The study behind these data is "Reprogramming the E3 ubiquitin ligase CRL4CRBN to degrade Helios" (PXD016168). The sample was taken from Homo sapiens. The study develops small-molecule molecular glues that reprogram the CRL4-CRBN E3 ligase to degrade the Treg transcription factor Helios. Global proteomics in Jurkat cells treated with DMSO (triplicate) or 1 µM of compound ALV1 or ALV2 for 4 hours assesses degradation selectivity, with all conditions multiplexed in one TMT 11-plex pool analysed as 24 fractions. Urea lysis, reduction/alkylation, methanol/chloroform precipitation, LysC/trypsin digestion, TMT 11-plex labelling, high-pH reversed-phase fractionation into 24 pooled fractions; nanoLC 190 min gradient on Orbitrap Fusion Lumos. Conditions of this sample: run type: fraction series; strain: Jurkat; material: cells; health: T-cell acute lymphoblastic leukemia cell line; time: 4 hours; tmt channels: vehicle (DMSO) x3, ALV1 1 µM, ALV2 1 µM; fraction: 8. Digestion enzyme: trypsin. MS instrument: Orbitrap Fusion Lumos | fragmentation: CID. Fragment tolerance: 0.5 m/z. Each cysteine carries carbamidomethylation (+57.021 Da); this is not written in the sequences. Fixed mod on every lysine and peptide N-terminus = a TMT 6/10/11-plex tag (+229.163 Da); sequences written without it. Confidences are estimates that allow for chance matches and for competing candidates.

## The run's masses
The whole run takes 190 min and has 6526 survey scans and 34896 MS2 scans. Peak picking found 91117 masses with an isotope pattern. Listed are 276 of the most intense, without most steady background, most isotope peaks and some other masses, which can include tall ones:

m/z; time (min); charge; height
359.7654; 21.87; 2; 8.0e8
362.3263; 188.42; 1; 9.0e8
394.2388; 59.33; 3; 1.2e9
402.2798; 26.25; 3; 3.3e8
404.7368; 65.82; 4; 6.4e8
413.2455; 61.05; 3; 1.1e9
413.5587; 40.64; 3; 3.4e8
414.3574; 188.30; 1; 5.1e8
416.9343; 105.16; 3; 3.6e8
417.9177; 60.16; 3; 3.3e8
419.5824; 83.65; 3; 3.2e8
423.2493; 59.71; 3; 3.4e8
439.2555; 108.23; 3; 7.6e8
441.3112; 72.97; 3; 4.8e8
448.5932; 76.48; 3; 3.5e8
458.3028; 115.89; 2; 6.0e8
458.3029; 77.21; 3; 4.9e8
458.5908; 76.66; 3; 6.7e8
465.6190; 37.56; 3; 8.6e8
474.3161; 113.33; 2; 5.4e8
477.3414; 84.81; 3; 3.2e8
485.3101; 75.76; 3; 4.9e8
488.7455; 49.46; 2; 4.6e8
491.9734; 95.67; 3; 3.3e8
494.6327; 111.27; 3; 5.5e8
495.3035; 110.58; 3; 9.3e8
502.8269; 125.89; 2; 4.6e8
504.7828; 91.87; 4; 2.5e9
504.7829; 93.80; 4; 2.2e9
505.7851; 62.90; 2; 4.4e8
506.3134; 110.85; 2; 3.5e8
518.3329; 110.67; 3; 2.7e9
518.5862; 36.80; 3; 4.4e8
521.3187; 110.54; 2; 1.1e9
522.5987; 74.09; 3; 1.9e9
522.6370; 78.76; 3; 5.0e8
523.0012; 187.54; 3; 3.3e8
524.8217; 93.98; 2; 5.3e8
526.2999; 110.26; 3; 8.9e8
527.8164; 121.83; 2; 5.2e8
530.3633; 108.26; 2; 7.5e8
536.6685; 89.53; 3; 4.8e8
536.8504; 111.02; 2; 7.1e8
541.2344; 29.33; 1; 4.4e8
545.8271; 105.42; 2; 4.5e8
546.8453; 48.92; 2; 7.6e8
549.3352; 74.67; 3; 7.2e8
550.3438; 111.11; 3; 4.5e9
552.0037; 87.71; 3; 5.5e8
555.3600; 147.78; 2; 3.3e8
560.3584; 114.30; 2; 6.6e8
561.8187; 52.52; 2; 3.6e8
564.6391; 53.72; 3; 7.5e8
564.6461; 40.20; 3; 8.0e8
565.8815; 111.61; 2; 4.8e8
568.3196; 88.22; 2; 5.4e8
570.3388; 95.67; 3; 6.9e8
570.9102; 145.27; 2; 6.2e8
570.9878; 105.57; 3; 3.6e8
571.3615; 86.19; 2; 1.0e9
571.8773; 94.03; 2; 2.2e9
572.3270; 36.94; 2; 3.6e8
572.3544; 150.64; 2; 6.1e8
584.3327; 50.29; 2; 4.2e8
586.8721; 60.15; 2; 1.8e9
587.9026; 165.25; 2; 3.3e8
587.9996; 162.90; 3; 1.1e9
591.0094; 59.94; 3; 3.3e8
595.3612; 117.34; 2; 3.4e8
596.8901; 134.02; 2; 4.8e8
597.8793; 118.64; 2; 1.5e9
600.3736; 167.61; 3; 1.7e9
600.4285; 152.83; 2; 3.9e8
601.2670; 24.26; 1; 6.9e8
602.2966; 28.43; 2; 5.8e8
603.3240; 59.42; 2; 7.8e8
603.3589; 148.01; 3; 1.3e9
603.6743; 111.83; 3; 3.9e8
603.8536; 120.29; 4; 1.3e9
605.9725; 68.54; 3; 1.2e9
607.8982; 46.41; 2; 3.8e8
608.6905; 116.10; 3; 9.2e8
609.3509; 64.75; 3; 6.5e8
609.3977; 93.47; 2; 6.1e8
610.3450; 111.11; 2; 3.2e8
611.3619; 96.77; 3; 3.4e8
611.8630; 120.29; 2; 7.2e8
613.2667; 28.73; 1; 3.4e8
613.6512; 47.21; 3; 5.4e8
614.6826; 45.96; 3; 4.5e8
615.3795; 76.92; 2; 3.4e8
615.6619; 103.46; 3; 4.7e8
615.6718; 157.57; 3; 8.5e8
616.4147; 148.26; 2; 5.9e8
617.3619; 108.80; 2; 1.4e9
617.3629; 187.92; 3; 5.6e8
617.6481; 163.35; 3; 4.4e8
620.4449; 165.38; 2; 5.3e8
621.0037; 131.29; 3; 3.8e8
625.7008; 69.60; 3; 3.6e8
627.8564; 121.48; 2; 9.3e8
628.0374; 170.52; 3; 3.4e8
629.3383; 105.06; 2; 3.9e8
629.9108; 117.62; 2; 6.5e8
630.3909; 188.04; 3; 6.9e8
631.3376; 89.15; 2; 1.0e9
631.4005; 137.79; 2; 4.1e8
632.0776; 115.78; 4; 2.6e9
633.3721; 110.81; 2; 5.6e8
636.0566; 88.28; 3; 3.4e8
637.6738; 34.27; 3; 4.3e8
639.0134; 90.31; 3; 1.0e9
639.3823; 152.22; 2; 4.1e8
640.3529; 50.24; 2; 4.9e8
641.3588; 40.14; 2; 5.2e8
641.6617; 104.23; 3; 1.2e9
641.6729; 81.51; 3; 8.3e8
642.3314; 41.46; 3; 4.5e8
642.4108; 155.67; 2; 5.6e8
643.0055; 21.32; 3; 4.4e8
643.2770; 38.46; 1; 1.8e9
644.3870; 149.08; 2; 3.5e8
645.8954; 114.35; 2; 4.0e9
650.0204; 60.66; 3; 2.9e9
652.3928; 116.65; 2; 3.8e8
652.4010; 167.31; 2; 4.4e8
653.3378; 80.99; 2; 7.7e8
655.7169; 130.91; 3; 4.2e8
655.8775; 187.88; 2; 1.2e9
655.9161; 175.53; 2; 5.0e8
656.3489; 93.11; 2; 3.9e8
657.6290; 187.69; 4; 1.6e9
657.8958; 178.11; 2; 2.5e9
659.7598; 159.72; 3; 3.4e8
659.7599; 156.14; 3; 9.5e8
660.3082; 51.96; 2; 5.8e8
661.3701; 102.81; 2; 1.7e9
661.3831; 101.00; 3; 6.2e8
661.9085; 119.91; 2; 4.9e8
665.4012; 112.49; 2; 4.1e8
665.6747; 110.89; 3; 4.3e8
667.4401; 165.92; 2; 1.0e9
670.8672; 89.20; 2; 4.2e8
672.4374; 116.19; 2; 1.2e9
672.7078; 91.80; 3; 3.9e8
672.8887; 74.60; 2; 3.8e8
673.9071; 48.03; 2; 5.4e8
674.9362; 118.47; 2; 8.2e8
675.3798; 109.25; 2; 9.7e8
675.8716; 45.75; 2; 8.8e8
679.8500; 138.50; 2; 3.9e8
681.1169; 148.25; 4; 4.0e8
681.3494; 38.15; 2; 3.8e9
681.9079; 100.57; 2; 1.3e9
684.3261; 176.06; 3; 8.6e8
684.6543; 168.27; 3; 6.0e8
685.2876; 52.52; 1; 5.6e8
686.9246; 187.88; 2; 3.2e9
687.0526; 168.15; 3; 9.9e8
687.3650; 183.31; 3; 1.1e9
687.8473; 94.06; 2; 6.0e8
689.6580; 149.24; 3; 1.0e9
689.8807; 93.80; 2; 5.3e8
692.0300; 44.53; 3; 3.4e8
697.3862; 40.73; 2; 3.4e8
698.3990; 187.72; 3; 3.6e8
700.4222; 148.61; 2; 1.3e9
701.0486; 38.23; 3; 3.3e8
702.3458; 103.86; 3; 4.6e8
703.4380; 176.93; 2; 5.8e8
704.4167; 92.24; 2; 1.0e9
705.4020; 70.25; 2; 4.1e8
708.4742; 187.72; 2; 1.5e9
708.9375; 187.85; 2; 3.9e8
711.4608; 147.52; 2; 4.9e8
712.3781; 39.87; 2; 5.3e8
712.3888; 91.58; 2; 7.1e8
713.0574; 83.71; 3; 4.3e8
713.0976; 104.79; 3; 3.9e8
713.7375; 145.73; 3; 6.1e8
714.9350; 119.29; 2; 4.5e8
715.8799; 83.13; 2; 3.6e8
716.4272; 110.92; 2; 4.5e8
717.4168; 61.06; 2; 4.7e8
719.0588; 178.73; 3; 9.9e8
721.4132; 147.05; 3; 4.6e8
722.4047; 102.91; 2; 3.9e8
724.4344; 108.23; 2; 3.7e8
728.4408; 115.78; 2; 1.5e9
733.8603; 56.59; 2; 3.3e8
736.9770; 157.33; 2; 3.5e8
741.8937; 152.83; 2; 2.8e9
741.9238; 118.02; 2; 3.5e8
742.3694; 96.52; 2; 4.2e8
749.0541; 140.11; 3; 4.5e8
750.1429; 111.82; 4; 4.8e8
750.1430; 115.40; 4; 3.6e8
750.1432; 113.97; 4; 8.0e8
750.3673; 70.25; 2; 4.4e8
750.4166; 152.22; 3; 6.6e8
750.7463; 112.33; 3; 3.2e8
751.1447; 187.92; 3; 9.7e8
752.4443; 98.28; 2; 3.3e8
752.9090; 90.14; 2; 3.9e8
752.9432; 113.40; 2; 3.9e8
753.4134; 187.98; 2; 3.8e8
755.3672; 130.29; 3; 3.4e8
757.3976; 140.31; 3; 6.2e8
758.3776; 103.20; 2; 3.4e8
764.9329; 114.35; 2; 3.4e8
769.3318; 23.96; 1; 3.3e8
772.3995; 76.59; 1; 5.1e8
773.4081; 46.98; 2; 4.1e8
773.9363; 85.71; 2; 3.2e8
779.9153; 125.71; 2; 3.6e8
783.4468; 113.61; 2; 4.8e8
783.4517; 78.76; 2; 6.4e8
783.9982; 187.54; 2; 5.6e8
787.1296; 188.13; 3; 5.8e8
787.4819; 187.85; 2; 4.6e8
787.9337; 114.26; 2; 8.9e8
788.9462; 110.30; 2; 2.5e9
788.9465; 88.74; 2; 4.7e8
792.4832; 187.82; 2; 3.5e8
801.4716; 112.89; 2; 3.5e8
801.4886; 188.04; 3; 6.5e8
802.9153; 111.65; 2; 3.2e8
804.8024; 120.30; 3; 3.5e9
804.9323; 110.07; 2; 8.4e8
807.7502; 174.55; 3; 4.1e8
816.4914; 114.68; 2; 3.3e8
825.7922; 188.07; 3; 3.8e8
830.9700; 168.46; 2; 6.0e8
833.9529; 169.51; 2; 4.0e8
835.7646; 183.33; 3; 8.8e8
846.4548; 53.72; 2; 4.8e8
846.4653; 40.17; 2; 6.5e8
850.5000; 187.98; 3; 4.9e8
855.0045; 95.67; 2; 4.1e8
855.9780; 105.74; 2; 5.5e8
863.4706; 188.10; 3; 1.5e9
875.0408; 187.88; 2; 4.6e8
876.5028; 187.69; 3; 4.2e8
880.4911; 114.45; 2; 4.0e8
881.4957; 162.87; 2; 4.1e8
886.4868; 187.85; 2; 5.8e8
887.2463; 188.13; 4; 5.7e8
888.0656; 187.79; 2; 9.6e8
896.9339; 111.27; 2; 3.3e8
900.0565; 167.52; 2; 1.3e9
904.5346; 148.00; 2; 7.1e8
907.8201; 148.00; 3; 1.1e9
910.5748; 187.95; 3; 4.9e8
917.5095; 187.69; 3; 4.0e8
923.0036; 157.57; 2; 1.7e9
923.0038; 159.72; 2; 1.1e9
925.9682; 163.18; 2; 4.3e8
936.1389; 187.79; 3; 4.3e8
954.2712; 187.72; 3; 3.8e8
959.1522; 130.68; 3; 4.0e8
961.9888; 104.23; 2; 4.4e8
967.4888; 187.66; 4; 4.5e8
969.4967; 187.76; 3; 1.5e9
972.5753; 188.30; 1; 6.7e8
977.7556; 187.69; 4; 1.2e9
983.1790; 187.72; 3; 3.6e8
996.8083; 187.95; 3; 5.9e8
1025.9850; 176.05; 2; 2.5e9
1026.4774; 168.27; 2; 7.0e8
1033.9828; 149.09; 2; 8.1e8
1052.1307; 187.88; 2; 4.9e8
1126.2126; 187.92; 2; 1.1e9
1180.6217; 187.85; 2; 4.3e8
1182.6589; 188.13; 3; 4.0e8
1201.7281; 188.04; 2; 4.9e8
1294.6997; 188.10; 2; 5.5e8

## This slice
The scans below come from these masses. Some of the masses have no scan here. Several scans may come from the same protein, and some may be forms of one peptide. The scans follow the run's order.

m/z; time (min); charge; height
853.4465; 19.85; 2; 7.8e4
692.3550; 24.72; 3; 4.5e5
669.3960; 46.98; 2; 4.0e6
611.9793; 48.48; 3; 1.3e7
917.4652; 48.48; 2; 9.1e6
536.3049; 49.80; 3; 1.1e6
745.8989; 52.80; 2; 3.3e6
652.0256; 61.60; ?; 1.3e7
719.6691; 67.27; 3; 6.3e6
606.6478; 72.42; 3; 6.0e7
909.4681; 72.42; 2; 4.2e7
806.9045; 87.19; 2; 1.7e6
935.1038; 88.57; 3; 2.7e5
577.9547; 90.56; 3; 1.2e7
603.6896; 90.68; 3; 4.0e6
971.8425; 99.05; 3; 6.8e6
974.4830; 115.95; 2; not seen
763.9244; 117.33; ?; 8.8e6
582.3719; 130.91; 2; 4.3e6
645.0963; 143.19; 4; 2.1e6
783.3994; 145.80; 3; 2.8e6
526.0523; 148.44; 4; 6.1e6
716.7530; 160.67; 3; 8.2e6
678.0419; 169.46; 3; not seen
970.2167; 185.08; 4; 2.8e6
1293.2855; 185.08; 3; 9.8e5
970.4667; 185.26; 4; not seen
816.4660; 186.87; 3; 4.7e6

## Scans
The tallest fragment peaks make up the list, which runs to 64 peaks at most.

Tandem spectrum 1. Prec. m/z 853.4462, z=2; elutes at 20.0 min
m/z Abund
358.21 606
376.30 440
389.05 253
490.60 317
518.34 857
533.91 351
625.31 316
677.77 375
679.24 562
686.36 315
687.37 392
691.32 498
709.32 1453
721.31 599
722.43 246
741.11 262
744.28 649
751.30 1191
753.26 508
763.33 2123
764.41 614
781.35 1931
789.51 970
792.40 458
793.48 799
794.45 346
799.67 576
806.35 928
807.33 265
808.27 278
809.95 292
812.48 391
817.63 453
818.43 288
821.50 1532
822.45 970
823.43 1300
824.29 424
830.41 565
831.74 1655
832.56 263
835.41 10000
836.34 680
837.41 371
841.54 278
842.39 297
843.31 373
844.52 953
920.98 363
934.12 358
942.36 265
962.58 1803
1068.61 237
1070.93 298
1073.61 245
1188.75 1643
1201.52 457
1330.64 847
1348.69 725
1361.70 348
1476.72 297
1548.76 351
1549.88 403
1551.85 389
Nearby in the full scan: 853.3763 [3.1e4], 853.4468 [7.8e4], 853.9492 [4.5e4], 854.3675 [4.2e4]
First choice: QCPEPTSTAEK, firm
Protein: Probable helicase senataxin (SETX, Q7Z333)
Peaks accounted for: 358.21 (b1), 376.30 (y1), 518.34 (b2), 744.28 (b4), 823.43 (b5-H2O), 824.29 (b5-H2O M+1), 841.54 (b5), 844.52 (p-H2O++), 942.36 (b6), 962.58 (y7), 1073.61 (y8-H2O), 1188.75 (y9), 1201.52 (b9), 1330.64 (b10), 1348.69 (y10)

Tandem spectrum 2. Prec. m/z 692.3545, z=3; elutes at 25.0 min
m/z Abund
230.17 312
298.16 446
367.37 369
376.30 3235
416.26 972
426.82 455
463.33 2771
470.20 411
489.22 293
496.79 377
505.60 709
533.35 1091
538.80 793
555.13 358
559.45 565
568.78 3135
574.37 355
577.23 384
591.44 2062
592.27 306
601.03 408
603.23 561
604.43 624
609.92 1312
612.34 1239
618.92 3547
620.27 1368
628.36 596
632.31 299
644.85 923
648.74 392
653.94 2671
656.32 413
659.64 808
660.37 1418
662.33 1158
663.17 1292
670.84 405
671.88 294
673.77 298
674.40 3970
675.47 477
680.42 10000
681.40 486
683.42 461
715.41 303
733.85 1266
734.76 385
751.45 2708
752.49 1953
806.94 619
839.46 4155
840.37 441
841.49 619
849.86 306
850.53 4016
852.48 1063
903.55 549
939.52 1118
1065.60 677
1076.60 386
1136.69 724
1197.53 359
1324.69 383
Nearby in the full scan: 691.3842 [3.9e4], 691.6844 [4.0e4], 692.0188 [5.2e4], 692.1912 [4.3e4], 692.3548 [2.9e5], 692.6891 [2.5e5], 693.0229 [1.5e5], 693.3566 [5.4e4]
First choice: GEPPAASPEASTCQSK, firm
Protein: Probable helicase senataxin (SETX, Q7Z333)
Peaks accounted for: 376.30 (y1), 416.26 (b2), 426.82 (y5++), 463.33 (y2), 533.35 (b9++), 568.78 (b10++), 574.37 (y3-NH3), 591.44 (y3), 609.92 (y9-H2O++), 612.34 (b11++), 618.92 (y9++), 662.33 (y10++), 663.17 (b12++), 733.85 (y12++ or b13-H2O++), 751.45 (y4), 806.94 (b14++), 839.46 (b7), 840.37 (b7 M+1), 841.49 (b15-H2O++), 850.53 (b15++), 852.48 (y5), 939.52 (y6), 1065.60 (b9), 1136.69 (b10), 1324.69 (b12)

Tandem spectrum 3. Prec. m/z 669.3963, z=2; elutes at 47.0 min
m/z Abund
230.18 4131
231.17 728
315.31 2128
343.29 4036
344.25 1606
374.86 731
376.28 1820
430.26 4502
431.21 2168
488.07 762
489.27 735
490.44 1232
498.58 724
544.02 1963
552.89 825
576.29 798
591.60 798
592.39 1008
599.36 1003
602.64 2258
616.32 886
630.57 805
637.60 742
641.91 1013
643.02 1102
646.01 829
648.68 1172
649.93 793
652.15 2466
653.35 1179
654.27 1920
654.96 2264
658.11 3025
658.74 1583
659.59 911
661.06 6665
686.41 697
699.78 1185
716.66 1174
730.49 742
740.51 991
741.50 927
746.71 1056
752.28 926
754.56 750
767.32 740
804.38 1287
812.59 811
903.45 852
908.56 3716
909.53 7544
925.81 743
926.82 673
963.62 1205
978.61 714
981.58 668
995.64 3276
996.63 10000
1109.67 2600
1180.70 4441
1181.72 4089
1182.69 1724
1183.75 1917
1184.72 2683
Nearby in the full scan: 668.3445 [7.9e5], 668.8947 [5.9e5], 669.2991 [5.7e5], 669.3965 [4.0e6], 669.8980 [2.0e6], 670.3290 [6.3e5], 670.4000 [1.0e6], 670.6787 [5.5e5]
First choice: ISPASYNK, firm
Protein: Probable helicase senataxin (SETX, Q7Z333)
Peaks accounted for: 315.31 (a1), 343.29 (b1), 376.28 (y1), 430.26 (b2), 490.44 (y2), 498.58 (y7++), 740.51 (y4), 908.56 (y6), 978.61 (y7-NH3), 995.64 (y7)

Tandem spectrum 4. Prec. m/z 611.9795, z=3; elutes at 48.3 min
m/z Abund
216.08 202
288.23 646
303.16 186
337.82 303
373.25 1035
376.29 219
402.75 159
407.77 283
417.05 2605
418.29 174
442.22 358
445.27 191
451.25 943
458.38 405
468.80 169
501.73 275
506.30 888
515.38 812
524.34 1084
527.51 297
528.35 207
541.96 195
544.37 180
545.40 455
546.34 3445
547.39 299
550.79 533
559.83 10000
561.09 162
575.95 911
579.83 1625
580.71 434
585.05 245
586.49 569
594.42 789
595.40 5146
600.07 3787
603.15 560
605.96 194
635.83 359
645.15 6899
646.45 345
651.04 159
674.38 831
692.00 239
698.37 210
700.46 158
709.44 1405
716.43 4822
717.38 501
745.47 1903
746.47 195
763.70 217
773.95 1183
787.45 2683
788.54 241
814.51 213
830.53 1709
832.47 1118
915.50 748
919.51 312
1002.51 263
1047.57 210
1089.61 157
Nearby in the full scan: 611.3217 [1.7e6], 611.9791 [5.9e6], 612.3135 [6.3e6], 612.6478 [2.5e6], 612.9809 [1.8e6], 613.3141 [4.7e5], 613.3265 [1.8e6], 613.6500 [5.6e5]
First choice: M[Oxidation]EPAASSQAAVEELR, firm
Protein: SH3 domain-containing kinase-binding protein 1 (SH3KBP1, Q96B97)
Peaks accounted for: 288.23 (y2), 373.25 (b5++), 451.25 (b7-H2O++), 458.38 (y8++), 501.73 (y9++), 506.30 (b2), 515.38 (b8-H2O++), 524.34 (b8++), 545.40 (y10++), 546.34 (y4), 547.39 (y4 M+1), 550.79 (b9-H2O++), 559.83 (b9++), 595.40 (b10++), 635.83 (b11-H2O++), 645.15 (b11++), 674.38 (b4), 698.37 (y6-H2O), 709.44 (b12++), 716.43 (y6), 745.47 (b5), 746.47 (b5 M+1), 773.95 (b13++), 787.45 (y7), 788.54 (y7 M+1), 814.51 (b6-H2O), 830.53 (b14++), 832.47 (b6), 915.50 (y8), 919.51 (b7), 1002.51 (y9), 1047.57 (b8), 1089.61 (y10)

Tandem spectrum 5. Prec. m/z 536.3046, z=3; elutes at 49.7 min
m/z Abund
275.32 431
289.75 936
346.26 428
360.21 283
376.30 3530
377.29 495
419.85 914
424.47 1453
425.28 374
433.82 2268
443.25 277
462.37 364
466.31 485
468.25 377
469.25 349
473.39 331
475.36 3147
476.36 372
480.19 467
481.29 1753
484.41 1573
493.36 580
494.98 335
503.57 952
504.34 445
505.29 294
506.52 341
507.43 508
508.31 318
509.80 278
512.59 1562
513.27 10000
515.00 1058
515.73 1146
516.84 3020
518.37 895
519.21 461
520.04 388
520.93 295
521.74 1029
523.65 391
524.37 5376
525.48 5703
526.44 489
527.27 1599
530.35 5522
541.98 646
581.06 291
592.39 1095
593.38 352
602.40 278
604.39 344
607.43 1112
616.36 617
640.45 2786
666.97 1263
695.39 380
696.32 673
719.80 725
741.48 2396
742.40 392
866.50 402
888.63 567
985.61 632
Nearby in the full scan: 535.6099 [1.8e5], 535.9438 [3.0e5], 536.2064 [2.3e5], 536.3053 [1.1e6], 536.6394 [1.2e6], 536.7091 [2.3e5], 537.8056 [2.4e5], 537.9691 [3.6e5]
First choice: GHTPPFTTYK, firm
Protein: Zinc finger C3H1 domain-containing protein (ZFC3H1, O60293)
Peaks accounted for: 360.21 (b5++), 376.30 (y1), 377.29 (y1 M+1), 433.82 (b6++), 475.36 (b7-H2O++), 484.41 (b7++ or y6-H2O++), 493.36 (y6++), 507.43 (b3-H2O), 525.48 (b3), 526.44 (b3 M+1), 530.35 (p-H2O+++), 541.98 (y7++), 592.39 (y8++), 604.39 (b4-H2O), 607.43 (b9-H2O++), 616.36 (b9++), 640.45 (y3), 741.48 (y4), 742.40 (y4 M+1), 866.50 (b6), 888.63 (y5), 985.61 (y6)

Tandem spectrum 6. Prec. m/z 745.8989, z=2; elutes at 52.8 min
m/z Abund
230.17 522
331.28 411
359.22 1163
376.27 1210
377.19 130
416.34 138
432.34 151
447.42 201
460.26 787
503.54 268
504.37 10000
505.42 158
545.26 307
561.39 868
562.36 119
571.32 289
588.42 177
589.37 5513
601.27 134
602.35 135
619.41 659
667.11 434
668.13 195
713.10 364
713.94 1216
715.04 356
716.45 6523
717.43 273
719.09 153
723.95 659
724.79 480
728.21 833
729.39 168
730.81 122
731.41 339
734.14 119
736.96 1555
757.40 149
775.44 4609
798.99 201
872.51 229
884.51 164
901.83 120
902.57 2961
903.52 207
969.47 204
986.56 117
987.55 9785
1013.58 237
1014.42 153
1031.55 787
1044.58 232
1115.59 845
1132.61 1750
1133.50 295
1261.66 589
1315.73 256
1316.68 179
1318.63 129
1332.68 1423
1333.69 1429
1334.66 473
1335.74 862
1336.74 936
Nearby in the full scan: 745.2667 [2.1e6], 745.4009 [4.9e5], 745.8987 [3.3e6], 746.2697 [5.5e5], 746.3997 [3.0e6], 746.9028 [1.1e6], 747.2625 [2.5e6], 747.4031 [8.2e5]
First choice: ETEWPDGAK, firm
Protein: GON-4-like protein (GON4L, Q3T8J9)
Peaks accounted for: 331.28 (a1), 359.22 (b1), 376.27 (y1), 377.19 (y1 M+1), 432.34 (a2), 447.42 (y2), 460.26 (b2), 504.37 (y3), 505.42 (y3 M+1), 561.39 (a3), 571.32 (b3-H2O), 589.37 (b3), 619.41 (y4), 716.45 (y5), 717.43 (y5 M+1), 736.96 (p-H2O++), 757.40 (b4-H2O), 775.44 (b4), 872.51 (b5), 884.51 (y6-H2O), 902.57 (y6), 903.52 (y6 M+1), 969.47 (b6-H2O), 987.55 (b6), 1013.58 (y7-H2O), 1014.42 (y7-H2O M+1), 1031.55 (y7), 1044.58 (b7), 1115.59 (b8), 1132.61 (y8), 1133.50 (y8 M+1)

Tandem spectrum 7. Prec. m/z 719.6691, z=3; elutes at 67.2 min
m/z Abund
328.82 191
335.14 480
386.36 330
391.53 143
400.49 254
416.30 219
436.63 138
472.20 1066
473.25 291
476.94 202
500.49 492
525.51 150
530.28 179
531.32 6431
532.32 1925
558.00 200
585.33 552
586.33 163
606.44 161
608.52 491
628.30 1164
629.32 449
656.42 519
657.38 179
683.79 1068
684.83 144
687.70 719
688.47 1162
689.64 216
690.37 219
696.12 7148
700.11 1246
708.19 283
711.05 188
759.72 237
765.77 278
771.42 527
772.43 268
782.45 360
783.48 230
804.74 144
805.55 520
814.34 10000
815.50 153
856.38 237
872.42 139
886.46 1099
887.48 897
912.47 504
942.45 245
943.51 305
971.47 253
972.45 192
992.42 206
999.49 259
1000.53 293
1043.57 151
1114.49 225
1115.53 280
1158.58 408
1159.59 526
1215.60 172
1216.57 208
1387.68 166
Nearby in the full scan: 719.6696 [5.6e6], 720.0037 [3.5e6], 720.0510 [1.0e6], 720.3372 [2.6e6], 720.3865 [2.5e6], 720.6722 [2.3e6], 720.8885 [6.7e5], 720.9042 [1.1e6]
First choice: SVDPPGCTDIDDALHCR, firm
Protein: Exosome complex exonuclease RRP44 (DIS3, Q9Y2L1)
Peaks accounted for: 335.14 (y2), 386.36 (y6++), 416.30 (b2), 472.20 (y3), 473.25 (y3 M+1), 500.49 (y8++), 531.32 (b3), 532.32 (b3 M+1), 585.33 (y4), 586.33 (y4 M+1), 628.30 (b4), 629.32 (b4 M+1), 656.42 (y5), 657.38 (y5 M+1), 688.47 (y11++), 771.42 (y6), 772.43 (y6 M+1), 782.45 (b6), 783.48 (b6 M+1), 814.34 (y14++), 886.46 (y7), 942.45 (b7), 999.49 (y8), 1043.57 (b8), 1114.49 (y9), 1158.58 (b9), 1215.60 (y10)

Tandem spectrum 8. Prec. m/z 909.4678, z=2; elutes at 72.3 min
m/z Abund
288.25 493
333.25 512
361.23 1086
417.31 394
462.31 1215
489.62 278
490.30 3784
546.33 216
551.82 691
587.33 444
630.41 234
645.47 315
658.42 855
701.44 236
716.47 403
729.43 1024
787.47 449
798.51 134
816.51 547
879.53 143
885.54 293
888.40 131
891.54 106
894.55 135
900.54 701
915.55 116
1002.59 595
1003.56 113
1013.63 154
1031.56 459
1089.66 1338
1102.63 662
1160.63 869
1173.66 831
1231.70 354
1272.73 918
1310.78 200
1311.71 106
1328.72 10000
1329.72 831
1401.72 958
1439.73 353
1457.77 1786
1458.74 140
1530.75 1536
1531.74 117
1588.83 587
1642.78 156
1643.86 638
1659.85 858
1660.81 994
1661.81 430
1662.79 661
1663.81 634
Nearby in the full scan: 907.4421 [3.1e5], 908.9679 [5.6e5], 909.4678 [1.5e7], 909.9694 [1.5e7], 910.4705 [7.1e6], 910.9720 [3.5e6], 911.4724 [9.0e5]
Compared with scan 4, the neutral mass is about 16.00 Da lighter. Shared peaks include that scan's y2, y4, y6, y7, y8, y9 and y10. Shifted by that mass: that scan's b2 to 490.30, b4 to 658.42, b5 to 729.43, b6 to 816.51, b8 to 1031.56.
First choice: MEPAASSQAAVEELR, firm
Protein: SH3 domain-containing kinase-binding protein 1 (SH3KBP1, Q96B97)
Peaks accounted for: 288.25 (y2), 333.25 (a1), 361.23 (b1), 417.31 (y3), 462.31 (a2), 490.30 (b2), 546.33 (y4), 587.33 (b3), 630.41 (a4), 645.47 (y5), 658.42 (b4), 701.44 (a5), 716.47 (y6), 729.43 (b5), 787.47 (y7), 798.51 (b6-H2O), 816.51 (b6), 885.54 (b7-H2O), 900.54 (p-H2O++), 915.55 (y8), 1002.59 (y9), 1013.63 (b8-H2O), 1031.56 (b8), 1089.66 (y10), 1102.63 (b9), 1160.63 (y11), 1173.66 (b10), 1231.70 (y12), 1272.73 (b11), 1310.78 (y13-H2O), 1328.72 (y13), 1329.72 (y13 M+1), 1401.72 (b12), 1439.73 (y14-H2O), 1457.77 (y14), 1458.74 (y14 M+1), 1530.75 (b13), 1531.74 (b13 M+1), 1643.86 (b14)

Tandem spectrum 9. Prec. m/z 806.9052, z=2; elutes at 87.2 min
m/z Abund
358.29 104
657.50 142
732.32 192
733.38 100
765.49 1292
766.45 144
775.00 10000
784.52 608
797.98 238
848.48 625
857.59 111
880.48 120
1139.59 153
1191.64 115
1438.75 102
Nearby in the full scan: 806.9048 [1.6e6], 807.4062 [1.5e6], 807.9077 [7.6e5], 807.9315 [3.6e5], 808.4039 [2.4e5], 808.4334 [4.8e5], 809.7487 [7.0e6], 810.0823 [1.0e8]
First choice: QM[Oxidation]VEDYQWLR, good
Protein: Protein-tyrosine kinase 2-beta (PTK2B, Q14289)
Peaks accounted for: 358.29 (b1), 765.49 (y5), 766.45 (y5 M+1), 797.98 (p-H2O++), 848.48 (b5), 880.48 (y6), 1139.59 (b7), 1438.75 (b9)

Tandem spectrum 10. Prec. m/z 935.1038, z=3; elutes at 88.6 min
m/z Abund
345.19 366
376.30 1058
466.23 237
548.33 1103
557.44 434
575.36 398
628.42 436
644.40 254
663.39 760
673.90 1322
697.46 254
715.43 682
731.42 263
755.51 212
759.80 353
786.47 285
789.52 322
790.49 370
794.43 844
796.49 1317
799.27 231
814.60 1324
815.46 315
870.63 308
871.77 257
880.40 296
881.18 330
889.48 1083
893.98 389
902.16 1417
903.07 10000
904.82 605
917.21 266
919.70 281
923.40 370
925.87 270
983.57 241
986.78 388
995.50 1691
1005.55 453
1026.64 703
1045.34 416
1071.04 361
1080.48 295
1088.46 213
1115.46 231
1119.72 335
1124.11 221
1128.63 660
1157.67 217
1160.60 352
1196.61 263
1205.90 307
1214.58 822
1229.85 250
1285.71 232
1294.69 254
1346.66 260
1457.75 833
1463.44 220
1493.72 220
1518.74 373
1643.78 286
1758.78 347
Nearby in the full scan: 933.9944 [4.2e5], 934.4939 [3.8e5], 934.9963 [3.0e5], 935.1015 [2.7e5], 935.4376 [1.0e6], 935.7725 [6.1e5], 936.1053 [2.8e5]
First choice: DLVASVPDMQGDGEDNHMDGDK, firm
Protein: Dr1-associated corepressor (DRAP1, Q14919)
Peaks accounted for: 345.19 (b1), 376.30 (y1), 466.23 (y6++), 548.33 (y3), 557.44 (b3), 628.42 (b4), 663.39 (y4), 673.90 (y10++), 697.46 (b5-H2O), 715.43 (b5), 731.42 (y11++), 759.80 (y12++), 794.43 (y5), 796.49 (b6-H2O), 814.60 (b6), 815.46 (b6 M+1), 889.48 (y14++), 995.50 (y16++), 1005.55 (b17++), 1026.64 (b8), 1071.04 (b18++), 1088.46 (y18++), 1124.11 (y19++), 1128.63 (b19++), 1157.67 (b9), 1160.60 (y8), 1214.58 (b21++), 1285.71 (b10), 1346.66 (y10), 1457.75 (b12), 1518.74 (y12), 1643.78 (b14), 1758.78 (b15)

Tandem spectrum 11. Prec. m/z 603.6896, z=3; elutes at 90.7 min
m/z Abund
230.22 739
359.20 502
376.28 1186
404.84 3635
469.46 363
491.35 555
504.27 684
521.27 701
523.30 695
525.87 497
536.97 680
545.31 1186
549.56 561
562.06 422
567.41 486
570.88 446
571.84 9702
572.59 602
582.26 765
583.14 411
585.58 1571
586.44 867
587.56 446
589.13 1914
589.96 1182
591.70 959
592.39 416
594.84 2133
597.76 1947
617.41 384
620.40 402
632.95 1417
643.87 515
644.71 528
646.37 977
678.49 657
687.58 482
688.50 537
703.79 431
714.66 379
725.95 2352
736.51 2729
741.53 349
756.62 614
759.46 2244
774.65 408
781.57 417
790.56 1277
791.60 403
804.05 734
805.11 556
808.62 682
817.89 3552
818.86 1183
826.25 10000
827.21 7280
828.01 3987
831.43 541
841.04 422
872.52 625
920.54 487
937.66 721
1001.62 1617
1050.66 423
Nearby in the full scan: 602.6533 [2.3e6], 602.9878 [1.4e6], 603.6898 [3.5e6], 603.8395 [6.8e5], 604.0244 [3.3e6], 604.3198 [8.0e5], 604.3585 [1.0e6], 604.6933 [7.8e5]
First choice: EGETIIELKYR, firm
Protein: Leukocyte surface antigen CD47 (CD47, Q08722)
Peaks accounted for: 359.20 (b1), 404.84 (y4++), 469.46 (y5++), 525.87 (y6++), 545.31 (b3), 597.76 (p-H2O+++), 632.95 (y8++), 646.37 (b4), 678.49 (y3-NH3), 725.95 (y10++), 736.51 (b9++), 759.46 (b5), 790.56 (y4-H2O), 808.62 (y4), 817.89 (b10++), 872.52 (b6), 937.66 (y5), 1001.62 (b7), 1050.66 (y6)

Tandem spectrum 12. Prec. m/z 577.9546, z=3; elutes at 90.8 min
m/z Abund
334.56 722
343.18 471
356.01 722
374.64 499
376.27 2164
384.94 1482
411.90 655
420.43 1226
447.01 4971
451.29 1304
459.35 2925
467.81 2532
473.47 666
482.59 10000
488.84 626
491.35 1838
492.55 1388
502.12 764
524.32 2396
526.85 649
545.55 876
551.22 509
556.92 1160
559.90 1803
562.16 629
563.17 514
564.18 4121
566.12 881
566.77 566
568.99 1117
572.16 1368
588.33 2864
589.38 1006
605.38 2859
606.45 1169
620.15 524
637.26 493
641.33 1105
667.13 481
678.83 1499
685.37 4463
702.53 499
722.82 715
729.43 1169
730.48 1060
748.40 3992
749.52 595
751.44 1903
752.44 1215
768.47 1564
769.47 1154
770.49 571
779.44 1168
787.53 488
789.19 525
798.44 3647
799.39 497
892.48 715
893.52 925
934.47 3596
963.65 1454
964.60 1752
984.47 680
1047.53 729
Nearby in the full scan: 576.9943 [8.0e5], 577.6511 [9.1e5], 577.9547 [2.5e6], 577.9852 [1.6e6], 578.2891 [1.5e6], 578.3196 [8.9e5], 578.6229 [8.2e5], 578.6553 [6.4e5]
First choice: DNPEIWCHYLR, firm
Protein: Zinc finger C3H1 domain-containing protein (ZFC3H1, O60293)
Peaks accounted for: 374.64 (y5++), 451.29 (y3), 459.35 (b2), 467.81 (y6++), 524.32 (y7++), 572.16 (p-H2O+++), 588.33 (y4), 589.38 (y4 M+1), 637.26 (y9++), 641.33 (b8++), 685.37 (b4), 722.82 (b9++), 748.40 (y5), 749.52 (y5 M+1), 779.44 (b10++), 798.44 (b5), 799.39 (b5 M+1), 934.47 (y6), 984.47 (b6), 1047.53 (y7)

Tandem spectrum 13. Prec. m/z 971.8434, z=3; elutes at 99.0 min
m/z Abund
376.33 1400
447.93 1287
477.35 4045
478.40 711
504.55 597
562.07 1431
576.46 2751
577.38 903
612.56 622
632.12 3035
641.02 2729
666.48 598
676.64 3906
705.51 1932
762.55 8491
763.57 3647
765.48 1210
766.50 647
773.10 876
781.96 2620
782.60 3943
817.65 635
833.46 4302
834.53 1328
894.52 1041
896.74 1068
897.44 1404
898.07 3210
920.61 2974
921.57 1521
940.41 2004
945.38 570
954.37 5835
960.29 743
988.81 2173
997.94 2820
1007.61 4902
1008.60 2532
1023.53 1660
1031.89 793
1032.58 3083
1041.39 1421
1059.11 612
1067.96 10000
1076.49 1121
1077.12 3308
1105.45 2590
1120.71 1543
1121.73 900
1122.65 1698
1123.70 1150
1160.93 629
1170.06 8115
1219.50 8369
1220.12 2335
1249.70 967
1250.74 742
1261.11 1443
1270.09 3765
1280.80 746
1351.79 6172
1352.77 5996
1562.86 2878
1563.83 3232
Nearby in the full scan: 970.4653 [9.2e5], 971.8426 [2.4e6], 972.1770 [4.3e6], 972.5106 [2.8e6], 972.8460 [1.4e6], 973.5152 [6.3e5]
First choice: VEHAVELDTGAPSEELSSAGEVTK, firm
Protein: GON-4-like protein (GON4L, Q3T8J9)
Peaks accounted for: 376.33 (y1), 447.93 (b6++), 477.35 (y2), 478.40 (y2 M+1), 562.07 (b8++), 576.46 (y3), 612.56 (b9++), 641.02 (b10++), 666.48 (b4), 676.64 (b11++), 705.51 (y4), 762.55 (y5), 763.57 (y5 M+1), 765.48 (b5), 766.50 (b5 M+1), 773.10 (y13-H2O++), 781.96 (y13++), 817.65 (y14++), 833.46 (y6), 834.53 (y6 M+1), 894.52 (b6), 896.74 (y16++), 897.44 (b15++), 920.61 (y7), 921.57 (y7 M+1), 954.37 (y17++ or b16++), 988.81 (b17-H2O++), 997.94 (b17++), 1007.61 (y8 or b7), 1041.39 (b18++), 1076.49 (b19++), 1105.45 (b20++), 1120.71 (y9), 1121.73 (y9 M+1), 1122.65 (b8), 1123.70 (b8 M+1), 1170.06 (b21++), 1219.50 (b22++), 1249.70 (y10), 1250.74 (y10 M+1), 1270.09 (b23++), 1280.80 (b10), 1351.79 (b11), 1352.77 (b11 M+1), 1562.86 (y13), 1563.83 (y13 M+1)

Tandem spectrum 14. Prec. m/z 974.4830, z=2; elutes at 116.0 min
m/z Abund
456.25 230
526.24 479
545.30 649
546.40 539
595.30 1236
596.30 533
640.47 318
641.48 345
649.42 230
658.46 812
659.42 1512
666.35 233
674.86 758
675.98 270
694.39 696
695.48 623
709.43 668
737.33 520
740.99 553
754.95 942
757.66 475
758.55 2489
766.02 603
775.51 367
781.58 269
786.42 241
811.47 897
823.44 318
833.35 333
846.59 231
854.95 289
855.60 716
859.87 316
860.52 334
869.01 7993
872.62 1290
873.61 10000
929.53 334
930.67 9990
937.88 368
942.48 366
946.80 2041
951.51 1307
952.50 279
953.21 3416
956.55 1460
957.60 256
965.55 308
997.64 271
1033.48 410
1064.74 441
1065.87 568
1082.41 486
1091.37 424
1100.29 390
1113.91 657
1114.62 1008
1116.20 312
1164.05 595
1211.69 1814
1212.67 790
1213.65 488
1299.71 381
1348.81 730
First choice: not identified

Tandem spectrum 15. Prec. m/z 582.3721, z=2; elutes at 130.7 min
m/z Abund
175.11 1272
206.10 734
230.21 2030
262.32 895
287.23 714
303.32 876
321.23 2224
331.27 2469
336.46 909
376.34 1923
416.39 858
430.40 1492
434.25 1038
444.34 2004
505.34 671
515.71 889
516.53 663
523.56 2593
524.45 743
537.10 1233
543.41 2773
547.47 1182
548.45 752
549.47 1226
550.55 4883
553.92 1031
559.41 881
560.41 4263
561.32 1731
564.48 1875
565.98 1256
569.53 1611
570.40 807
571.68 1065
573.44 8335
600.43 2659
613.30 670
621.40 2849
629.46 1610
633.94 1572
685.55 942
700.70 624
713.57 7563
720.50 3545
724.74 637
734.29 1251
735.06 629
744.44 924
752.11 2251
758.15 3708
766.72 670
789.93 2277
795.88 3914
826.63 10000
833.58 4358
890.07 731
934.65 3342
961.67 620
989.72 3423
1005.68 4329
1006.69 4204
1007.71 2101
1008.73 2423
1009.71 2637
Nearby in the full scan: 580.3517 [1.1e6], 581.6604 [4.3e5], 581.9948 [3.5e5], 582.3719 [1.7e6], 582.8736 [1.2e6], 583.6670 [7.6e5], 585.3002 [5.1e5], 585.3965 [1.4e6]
First choice: TIVGLLYR, firm
Protein: Probable helicase senataxin (SETX, Q7Z333)
Peaks accounted for: 175.11 (y1), 303.32 (a1), 321.23 (y2-NH3), 331.27 (b1), 416.39 (a2), 434.25 (y3-NH3), 444.34 (b2), 543.41 (b3), 564.48 (y4), 573.44 (p-H2O++), 600.43 (b4), 621.40 (y5), 685.55 (a5), 713.57 (b5), 720.50 (y6), 826.63 (b6), 833.58 (y7), 961.67 (a7), 989.72 (b7)

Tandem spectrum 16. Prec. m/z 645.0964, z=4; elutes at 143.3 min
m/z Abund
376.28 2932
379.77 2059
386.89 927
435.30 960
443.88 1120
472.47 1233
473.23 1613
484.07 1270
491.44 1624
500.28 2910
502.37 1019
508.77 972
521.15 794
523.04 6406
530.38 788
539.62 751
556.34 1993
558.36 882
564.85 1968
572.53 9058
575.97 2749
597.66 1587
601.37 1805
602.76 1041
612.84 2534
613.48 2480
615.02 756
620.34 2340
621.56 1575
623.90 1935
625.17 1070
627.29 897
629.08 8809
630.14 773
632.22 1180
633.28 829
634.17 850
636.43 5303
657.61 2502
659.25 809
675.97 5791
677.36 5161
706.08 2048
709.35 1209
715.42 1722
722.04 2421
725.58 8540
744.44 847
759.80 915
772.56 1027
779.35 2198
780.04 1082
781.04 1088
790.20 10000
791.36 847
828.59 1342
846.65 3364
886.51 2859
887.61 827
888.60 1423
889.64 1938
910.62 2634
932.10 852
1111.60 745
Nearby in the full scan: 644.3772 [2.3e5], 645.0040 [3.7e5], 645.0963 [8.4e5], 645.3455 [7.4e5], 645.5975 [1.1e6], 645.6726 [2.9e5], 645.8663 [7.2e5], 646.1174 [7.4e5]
First choice: ELENGNLEVGVHIADVSHFIR, firm
Protein: Exosome complex exonuclease RRP44 (DIS3, Q9Y2L1)
Peaks accounted for: 435.30 (y3), 564.85 (y15+++ or b8++), 572.53 (y4), 601.37 (b3), 659.25 (y5), 675.97 (y12++), 715.42 (b4), 725.58 (y13++), 772.56 (b5), 790.20 (y14++), 846.65 (y15++), 886.51 (b6), 887.61 (b6 M+1), 910.62 (b15++), 932.10 (y17++), 1111.60 (b8-NH3)

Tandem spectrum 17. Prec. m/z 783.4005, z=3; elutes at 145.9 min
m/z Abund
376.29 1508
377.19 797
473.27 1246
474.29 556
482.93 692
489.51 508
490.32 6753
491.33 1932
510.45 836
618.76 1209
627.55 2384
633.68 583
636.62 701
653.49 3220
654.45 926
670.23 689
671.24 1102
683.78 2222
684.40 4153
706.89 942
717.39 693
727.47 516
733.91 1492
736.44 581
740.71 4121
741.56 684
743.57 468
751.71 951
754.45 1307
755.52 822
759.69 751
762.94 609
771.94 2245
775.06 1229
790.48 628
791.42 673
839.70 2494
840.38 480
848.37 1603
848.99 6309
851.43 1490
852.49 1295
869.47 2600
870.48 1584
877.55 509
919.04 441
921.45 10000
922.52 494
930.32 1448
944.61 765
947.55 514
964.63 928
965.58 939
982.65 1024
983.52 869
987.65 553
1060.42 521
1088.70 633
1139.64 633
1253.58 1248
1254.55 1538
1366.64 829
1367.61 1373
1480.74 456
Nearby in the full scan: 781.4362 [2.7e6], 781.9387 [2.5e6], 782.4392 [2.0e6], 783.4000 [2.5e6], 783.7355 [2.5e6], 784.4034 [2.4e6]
First choice: FIGDQSCTDILDTYNK, firm
Protein: Bromodomain and WD repeat-containing protein 3 (BRWD3, Q6RI45)
Peaks accounted for: 376.29 (y1), 473.27 (y2-NH3 or b2-NH3), 490.32 (y2 or b2), 618.76 (b9-H2O++ or b9-NH3++), 627.55 (b9++), 653.49 (y3), 654.45 (y3 M+1), 683.78 (b10++), 727.47 (y10-H2O++), 740.71 (b11++), 754.45 (y4), 755.52 (y4 M+1), 790.48 (b5), 839.70 (b13-H2O++), 848.37 (b13++), 851.43 (y5-H2O), 869.47 (y5), 870.48 (y5 M+1), 877.55 (b6), 930.32 (y14++ or b14++), 964.63 (y6-H2O), 965.58 (y6-NH3), 982.65 (y6), 1253.58 (b9), 1366.64 (b10)

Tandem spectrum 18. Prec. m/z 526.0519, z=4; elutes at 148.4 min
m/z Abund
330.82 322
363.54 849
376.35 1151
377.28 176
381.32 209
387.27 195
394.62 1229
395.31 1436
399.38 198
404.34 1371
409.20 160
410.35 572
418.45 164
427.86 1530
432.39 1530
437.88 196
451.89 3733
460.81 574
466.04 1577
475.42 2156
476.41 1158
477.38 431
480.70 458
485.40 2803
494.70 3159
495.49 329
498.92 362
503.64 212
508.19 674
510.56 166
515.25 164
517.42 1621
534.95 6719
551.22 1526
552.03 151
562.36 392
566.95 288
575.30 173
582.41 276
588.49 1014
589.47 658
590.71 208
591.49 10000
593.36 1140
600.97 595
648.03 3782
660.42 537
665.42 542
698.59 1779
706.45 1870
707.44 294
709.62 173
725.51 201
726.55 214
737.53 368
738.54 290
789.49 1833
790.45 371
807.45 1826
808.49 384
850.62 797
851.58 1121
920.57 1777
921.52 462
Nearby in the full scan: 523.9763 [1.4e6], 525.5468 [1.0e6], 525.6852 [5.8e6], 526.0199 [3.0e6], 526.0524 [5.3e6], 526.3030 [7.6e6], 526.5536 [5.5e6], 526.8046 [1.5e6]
First choice: FTDITLIVDGHHFK, firm
Protein: Zinc finger protein 131 (ZNF131, P52739)
Peaks accounted for: 330.82 (y3++), 376.35 (y1), 394.62 (y8+++), 427.86 (y5++), 432.39 (y9+++), 466.04 (y10+++), 485.40 (y6++), 517.42 (b7++), 534.95 (y7++), 566.95 (b8++), 591.49 (y8++), 593.36 (b3), 648.03 (y9++), 660.42 (y3), 698.59 (y10++), 706.45 (b4), 707.44 (b4 M+1), 789.49 (b5-H2O), 790.45 (b5-H2O M+1), 807.45 (b5), 808.49 (b5 M+1), 920.57 (b6), 921.52 (b6 M+1)

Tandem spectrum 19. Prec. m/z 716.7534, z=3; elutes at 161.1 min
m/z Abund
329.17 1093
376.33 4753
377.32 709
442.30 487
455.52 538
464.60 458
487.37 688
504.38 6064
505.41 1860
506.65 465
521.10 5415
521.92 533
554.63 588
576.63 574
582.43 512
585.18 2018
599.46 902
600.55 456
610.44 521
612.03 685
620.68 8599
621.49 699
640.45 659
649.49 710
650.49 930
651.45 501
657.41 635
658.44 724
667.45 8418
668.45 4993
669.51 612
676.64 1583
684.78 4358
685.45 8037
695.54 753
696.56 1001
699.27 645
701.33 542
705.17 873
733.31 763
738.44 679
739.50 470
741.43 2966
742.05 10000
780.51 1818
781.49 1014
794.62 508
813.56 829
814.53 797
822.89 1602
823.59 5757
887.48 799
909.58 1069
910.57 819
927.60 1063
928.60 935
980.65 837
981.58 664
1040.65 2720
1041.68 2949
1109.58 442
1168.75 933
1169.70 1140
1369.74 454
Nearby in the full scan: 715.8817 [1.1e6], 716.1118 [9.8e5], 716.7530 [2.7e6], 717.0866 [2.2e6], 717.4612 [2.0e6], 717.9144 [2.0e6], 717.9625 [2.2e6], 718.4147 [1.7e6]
First choice: LQQITNIQAEIYQK, firm
Protein: HAUS augmin-like complex subunit 2 (HAUS2, Q9NVX0)
Peaks accounted for: 376.33 (y1), 377.32 (y1 M+1), 487.37 (y2-NH3), 504.38 (y2), 505.41 (y2 M+1), 521.10 (b7++), 582.43 (b3-NH3), 585.18 (b8++), 599.46 (b3), 600.55 (b3 M+1), 620.68 (b9++), 649.49 (y3-H2O), 650.49 (y3-NH3), 651.45 (y3-NH3 M+1), 667.45 (y3), 684.78 (b10++), 695.54 (b4-NH3), 741.43 (b11++), 780.51 (y4), 781.49 (y4 M+1), 813.56 (b5), 822.89 (b12++), 909.58 (y5), 927.60 (b6), 980.65 (y6), 981.58 (y6 M+1), 1040.65 (b7), 1168.75 (b8)

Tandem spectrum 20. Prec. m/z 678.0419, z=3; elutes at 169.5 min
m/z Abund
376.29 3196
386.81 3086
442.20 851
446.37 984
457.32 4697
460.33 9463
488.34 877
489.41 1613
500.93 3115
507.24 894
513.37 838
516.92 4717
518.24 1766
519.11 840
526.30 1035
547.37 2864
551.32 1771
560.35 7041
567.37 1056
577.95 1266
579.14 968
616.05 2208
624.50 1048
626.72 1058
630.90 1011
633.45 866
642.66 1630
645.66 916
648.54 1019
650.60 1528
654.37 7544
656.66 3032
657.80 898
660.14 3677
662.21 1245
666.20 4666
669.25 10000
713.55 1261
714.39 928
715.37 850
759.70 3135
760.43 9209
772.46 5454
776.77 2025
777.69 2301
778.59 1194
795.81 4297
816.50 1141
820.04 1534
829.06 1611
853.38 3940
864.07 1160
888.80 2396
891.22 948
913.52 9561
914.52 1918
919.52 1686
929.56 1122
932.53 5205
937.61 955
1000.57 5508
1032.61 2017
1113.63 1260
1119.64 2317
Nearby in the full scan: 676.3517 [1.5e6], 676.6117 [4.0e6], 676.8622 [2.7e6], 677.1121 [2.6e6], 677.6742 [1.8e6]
First choice: LGM[Oxidation]PQFLSPEAQSLLR, firm
Protein: Ribosomal protein S6 kinase alpha-3 (RPS6KA3, P51812)
Peaks accounted for: 457.32 (y8++), 488.34 (y4), 500.93 (y9++), 547.37 (b3), 551.32 (b8-H2O++), 560.35 (b8++), 630.90 (y11++), 772.46 (b5), 816.50 (y7), 864.07 (b14-H2O++), 913.52 (y8), 914.52 (y8 M+1), 919.52 (b6), 929.56 (b15++), 1000.57 (y9), 1032.61 (b7), 1113.63 (y10), 1119.64 (b8)

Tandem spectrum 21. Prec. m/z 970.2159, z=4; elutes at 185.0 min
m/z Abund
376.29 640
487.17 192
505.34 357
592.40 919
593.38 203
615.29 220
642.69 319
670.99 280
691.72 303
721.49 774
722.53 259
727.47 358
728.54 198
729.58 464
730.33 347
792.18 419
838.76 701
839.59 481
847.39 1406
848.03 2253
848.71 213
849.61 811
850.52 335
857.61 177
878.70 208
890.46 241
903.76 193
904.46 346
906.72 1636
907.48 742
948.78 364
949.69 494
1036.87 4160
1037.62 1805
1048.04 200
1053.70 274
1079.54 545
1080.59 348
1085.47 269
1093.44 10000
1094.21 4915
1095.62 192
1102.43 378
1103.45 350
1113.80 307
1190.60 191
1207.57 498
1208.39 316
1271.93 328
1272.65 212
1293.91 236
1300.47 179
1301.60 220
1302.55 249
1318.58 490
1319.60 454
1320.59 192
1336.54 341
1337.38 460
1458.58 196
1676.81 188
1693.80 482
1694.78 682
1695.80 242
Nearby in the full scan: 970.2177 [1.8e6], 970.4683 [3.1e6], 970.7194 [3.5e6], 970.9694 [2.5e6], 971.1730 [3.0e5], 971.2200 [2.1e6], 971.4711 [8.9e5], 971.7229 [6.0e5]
First choice: TLFHQPEEEIEDGGLFIPMEEQDNEESEK, firm
Protein: GON-4-like protein (GON4L, Q3T8J9)
Peaks accounted for: 376.29 (y1), 505.34 (y2), 592.40 (y3), 593.38 (y3 M+1), 670.99 (b9++), 721.49 (y4), 722.53 (y4 M+1), 727.47 (b10++), 847.39 (y12++), 849.61 (b12++), 906.72 (b14++), 1036.87 (b16++), 1079.54 (y7), 1080.59 (y7 M+1), 1093.44 (b17++), 1207.57 (y8), 1208.39 (y8 M+1), 1318.58 (y9-H2O), 1693.80 (y12)

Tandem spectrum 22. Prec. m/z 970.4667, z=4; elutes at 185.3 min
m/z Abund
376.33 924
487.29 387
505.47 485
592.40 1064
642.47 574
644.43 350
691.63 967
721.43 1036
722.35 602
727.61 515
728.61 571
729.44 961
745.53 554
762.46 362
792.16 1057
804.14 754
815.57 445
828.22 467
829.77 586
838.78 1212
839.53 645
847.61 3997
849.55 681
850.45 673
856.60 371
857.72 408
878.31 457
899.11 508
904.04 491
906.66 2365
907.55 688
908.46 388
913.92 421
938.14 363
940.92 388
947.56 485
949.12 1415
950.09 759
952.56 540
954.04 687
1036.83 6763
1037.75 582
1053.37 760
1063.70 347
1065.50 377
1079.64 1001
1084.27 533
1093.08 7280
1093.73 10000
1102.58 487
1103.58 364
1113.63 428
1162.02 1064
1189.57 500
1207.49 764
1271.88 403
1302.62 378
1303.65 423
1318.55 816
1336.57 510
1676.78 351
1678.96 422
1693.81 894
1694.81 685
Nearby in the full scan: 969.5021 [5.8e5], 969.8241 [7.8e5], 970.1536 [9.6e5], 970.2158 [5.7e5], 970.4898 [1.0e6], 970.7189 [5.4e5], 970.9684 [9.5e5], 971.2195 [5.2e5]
First choice: TLFHQPEEEIEDGGLFIPMEEQDNEESEK at M+1, firm
Protein: GON-4-like protein (GON4L, Q3T8J9)
Peaks accounted for: 376.33 (y1), 487.29 (y2-H2O), 505.47 (y2), 592.40 (y3), 721.43 (y4), 722.35 (y4 M+1), 727.61 (b10++), 728.61 (b4), 792.16 (b11++), 839.53 (b5-NH3), 847.61 (y12++), 849.55 (b12++), 856.60 (b5), 904.04 (y13++), 906.66 (b14++), 947.56 (y6-NH3), 954.04 (b15-H2O++), 1036.83 (b16++), 1079.64 (y7), 1093.08 (b17++), 1189.57 (y8-H2O), 1271.88 (b20++), 1318.55 (y9-H2O), 1336.57 (y9), 1676.78 (y12-NH3), 1693.81 (y12), 1694.81 (y12 M+1)

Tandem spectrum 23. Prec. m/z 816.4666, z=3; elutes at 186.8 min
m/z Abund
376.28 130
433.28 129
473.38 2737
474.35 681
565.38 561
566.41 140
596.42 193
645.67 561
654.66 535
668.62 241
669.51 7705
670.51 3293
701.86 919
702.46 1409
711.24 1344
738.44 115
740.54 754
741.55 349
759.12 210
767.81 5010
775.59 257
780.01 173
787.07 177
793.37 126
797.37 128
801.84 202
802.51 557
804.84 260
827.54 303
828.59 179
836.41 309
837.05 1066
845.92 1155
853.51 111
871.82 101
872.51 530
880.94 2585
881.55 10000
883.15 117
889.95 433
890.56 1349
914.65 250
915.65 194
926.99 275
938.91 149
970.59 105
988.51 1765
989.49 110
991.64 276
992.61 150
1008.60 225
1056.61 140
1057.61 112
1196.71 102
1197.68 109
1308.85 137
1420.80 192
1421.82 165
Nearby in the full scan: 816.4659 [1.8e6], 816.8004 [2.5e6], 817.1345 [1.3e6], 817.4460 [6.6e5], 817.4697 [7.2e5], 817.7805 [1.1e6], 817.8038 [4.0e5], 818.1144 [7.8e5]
First choice: TSFPLSESQTLLSSAPVPK, firm
Protein: GON-4-like protein (GON4L, Q3T8J9) (or a close relative)
Peaks accounted for: 473.38 (y2), 474.35 (y2 M+1), 565.38 (b3), 566.41 (b3 M+1), 654.66 (b10++), 669.51 (y4), 670.51 (y4 M+1), 701.86 (b11-H2O++), 711.24 (b11++), 740.54 (y5), 741.55 (y5 M+1), 767.81 (b12++), 775.59 (b5), 827.54 (y6), 828.59 (y6 M+1), 837.05 (y14++), 845.92 (b14-H2O++ or b14-NH3++), 880.94 (b15-H2O++), 889.95 (b15++), 914.65 (y7), 988.51 (b17++), 991.64 (b7), 992.61 (b7 M+1), 1420.80 (b11), 1421.82 (b11 M+1)

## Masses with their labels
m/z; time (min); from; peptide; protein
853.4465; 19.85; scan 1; QCPEPTSTAEK; SETX
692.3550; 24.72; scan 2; GEPPAASPEASTCQSK; SETX
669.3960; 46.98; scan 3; ISPASYNK; SETX
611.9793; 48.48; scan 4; M[Oxidation]EPAASSQAAVEELR; SH3KBP1
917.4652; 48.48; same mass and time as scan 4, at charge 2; M[Oxidation]EPAASSQAAVEELR; SH3KBP1
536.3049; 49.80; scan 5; GHTPPFTTYK; ZFC3H1
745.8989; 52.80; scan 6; ETEWPDGAK; GON4L
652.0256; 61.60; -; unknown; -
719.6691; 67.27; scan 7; SVDPPGCTDIDDALHCR; DIS3
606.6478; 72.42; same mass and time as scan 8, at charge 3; MEPAASSQAAVEELR; SH3KBP1
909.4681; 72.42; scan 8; MEPAASSQAAVEELR; SH3KBP1
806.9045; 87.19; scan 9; QM[Oxidation]VEDYQWLR; PTK2B
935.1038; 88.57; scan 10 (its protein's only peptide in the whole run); DLVASVPDMQGDGEDNHMDGDK; DRAP1 (rests on one peptide)
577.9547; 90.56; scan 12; DNPEIWCHYLR; ZFC3H1
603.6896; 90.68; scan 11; EGETIIELKYR; CD47
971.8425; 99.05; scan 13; VEHAVELDTGAPSEELSSAGEVTK; GON4L
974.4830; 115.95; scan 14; unknown; -
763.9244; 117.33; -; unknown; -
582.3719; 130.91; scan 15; TIVGLLYR; SETX
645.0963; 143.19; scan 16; ELENGNLEVGVHIADVSHFIR; DIS3
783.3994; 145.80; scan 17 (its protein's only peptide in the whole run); FIGDQSCTDILDTYNK; BRWD3 (rests on one peptide)
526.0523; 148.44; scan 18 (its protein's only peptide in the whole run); FTDITLIVDGHHFK; ZNF131 (rests on one peptide)
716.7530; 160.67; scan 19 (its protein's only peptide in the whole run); LQQITNIQAEIYQK; HAUS2 (rests on one peptide)
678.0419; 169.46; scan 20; LGM[Oxidation]PQFLSPEAQSLLR; RPS6KA3
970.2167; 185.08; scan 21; TLFHQPEEEIEDGGLFIPMEEQDNEESEK; GON4L
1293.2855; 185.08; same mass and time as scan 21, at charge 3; TLFHQPEEEIEDGGLFIPMEEQDNEESEK; GON4L
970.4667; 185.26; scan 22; TLFHQPEEEIEDGGLFIPMEEQDNEESEK at M+1; GON4L
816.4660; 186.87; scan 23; TSFPLSESQTLLSSAPVPK; GON4L (or a close relative)

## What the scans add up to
- Scans 1, 2, 3 and 15: 4 peptides of Probable helicase senataxin (SETX, Q7Z333). These scans cover residues 614-621, 1276-1286, 1972-1979 and 2606-2621 of its 2677 residues.
- Scans 5 and 12: 2 peptides of Zinc finger C3H1 domain-containing protein (ZFC3H1, O60293). These scans cover residues 1274-1283 and 1399-1409 of its 1989 residues.
- Scans 6, 13, 21, 22 and 23: 4 peptides of GON-4-like protein (GON4L, Q3T8J9). These scans cover residues 214-242, 1081-1099, 1350-1373 and 1840-1848 of its 2241 residues. 1 of the peptides could also come from a close relative.
- Scans 7 and 16: 2 peptides of Exosome complex exonuclease RRP44 (DIS3, Q9Y2L1). These scans cover residues 477-514 of its 958 residues.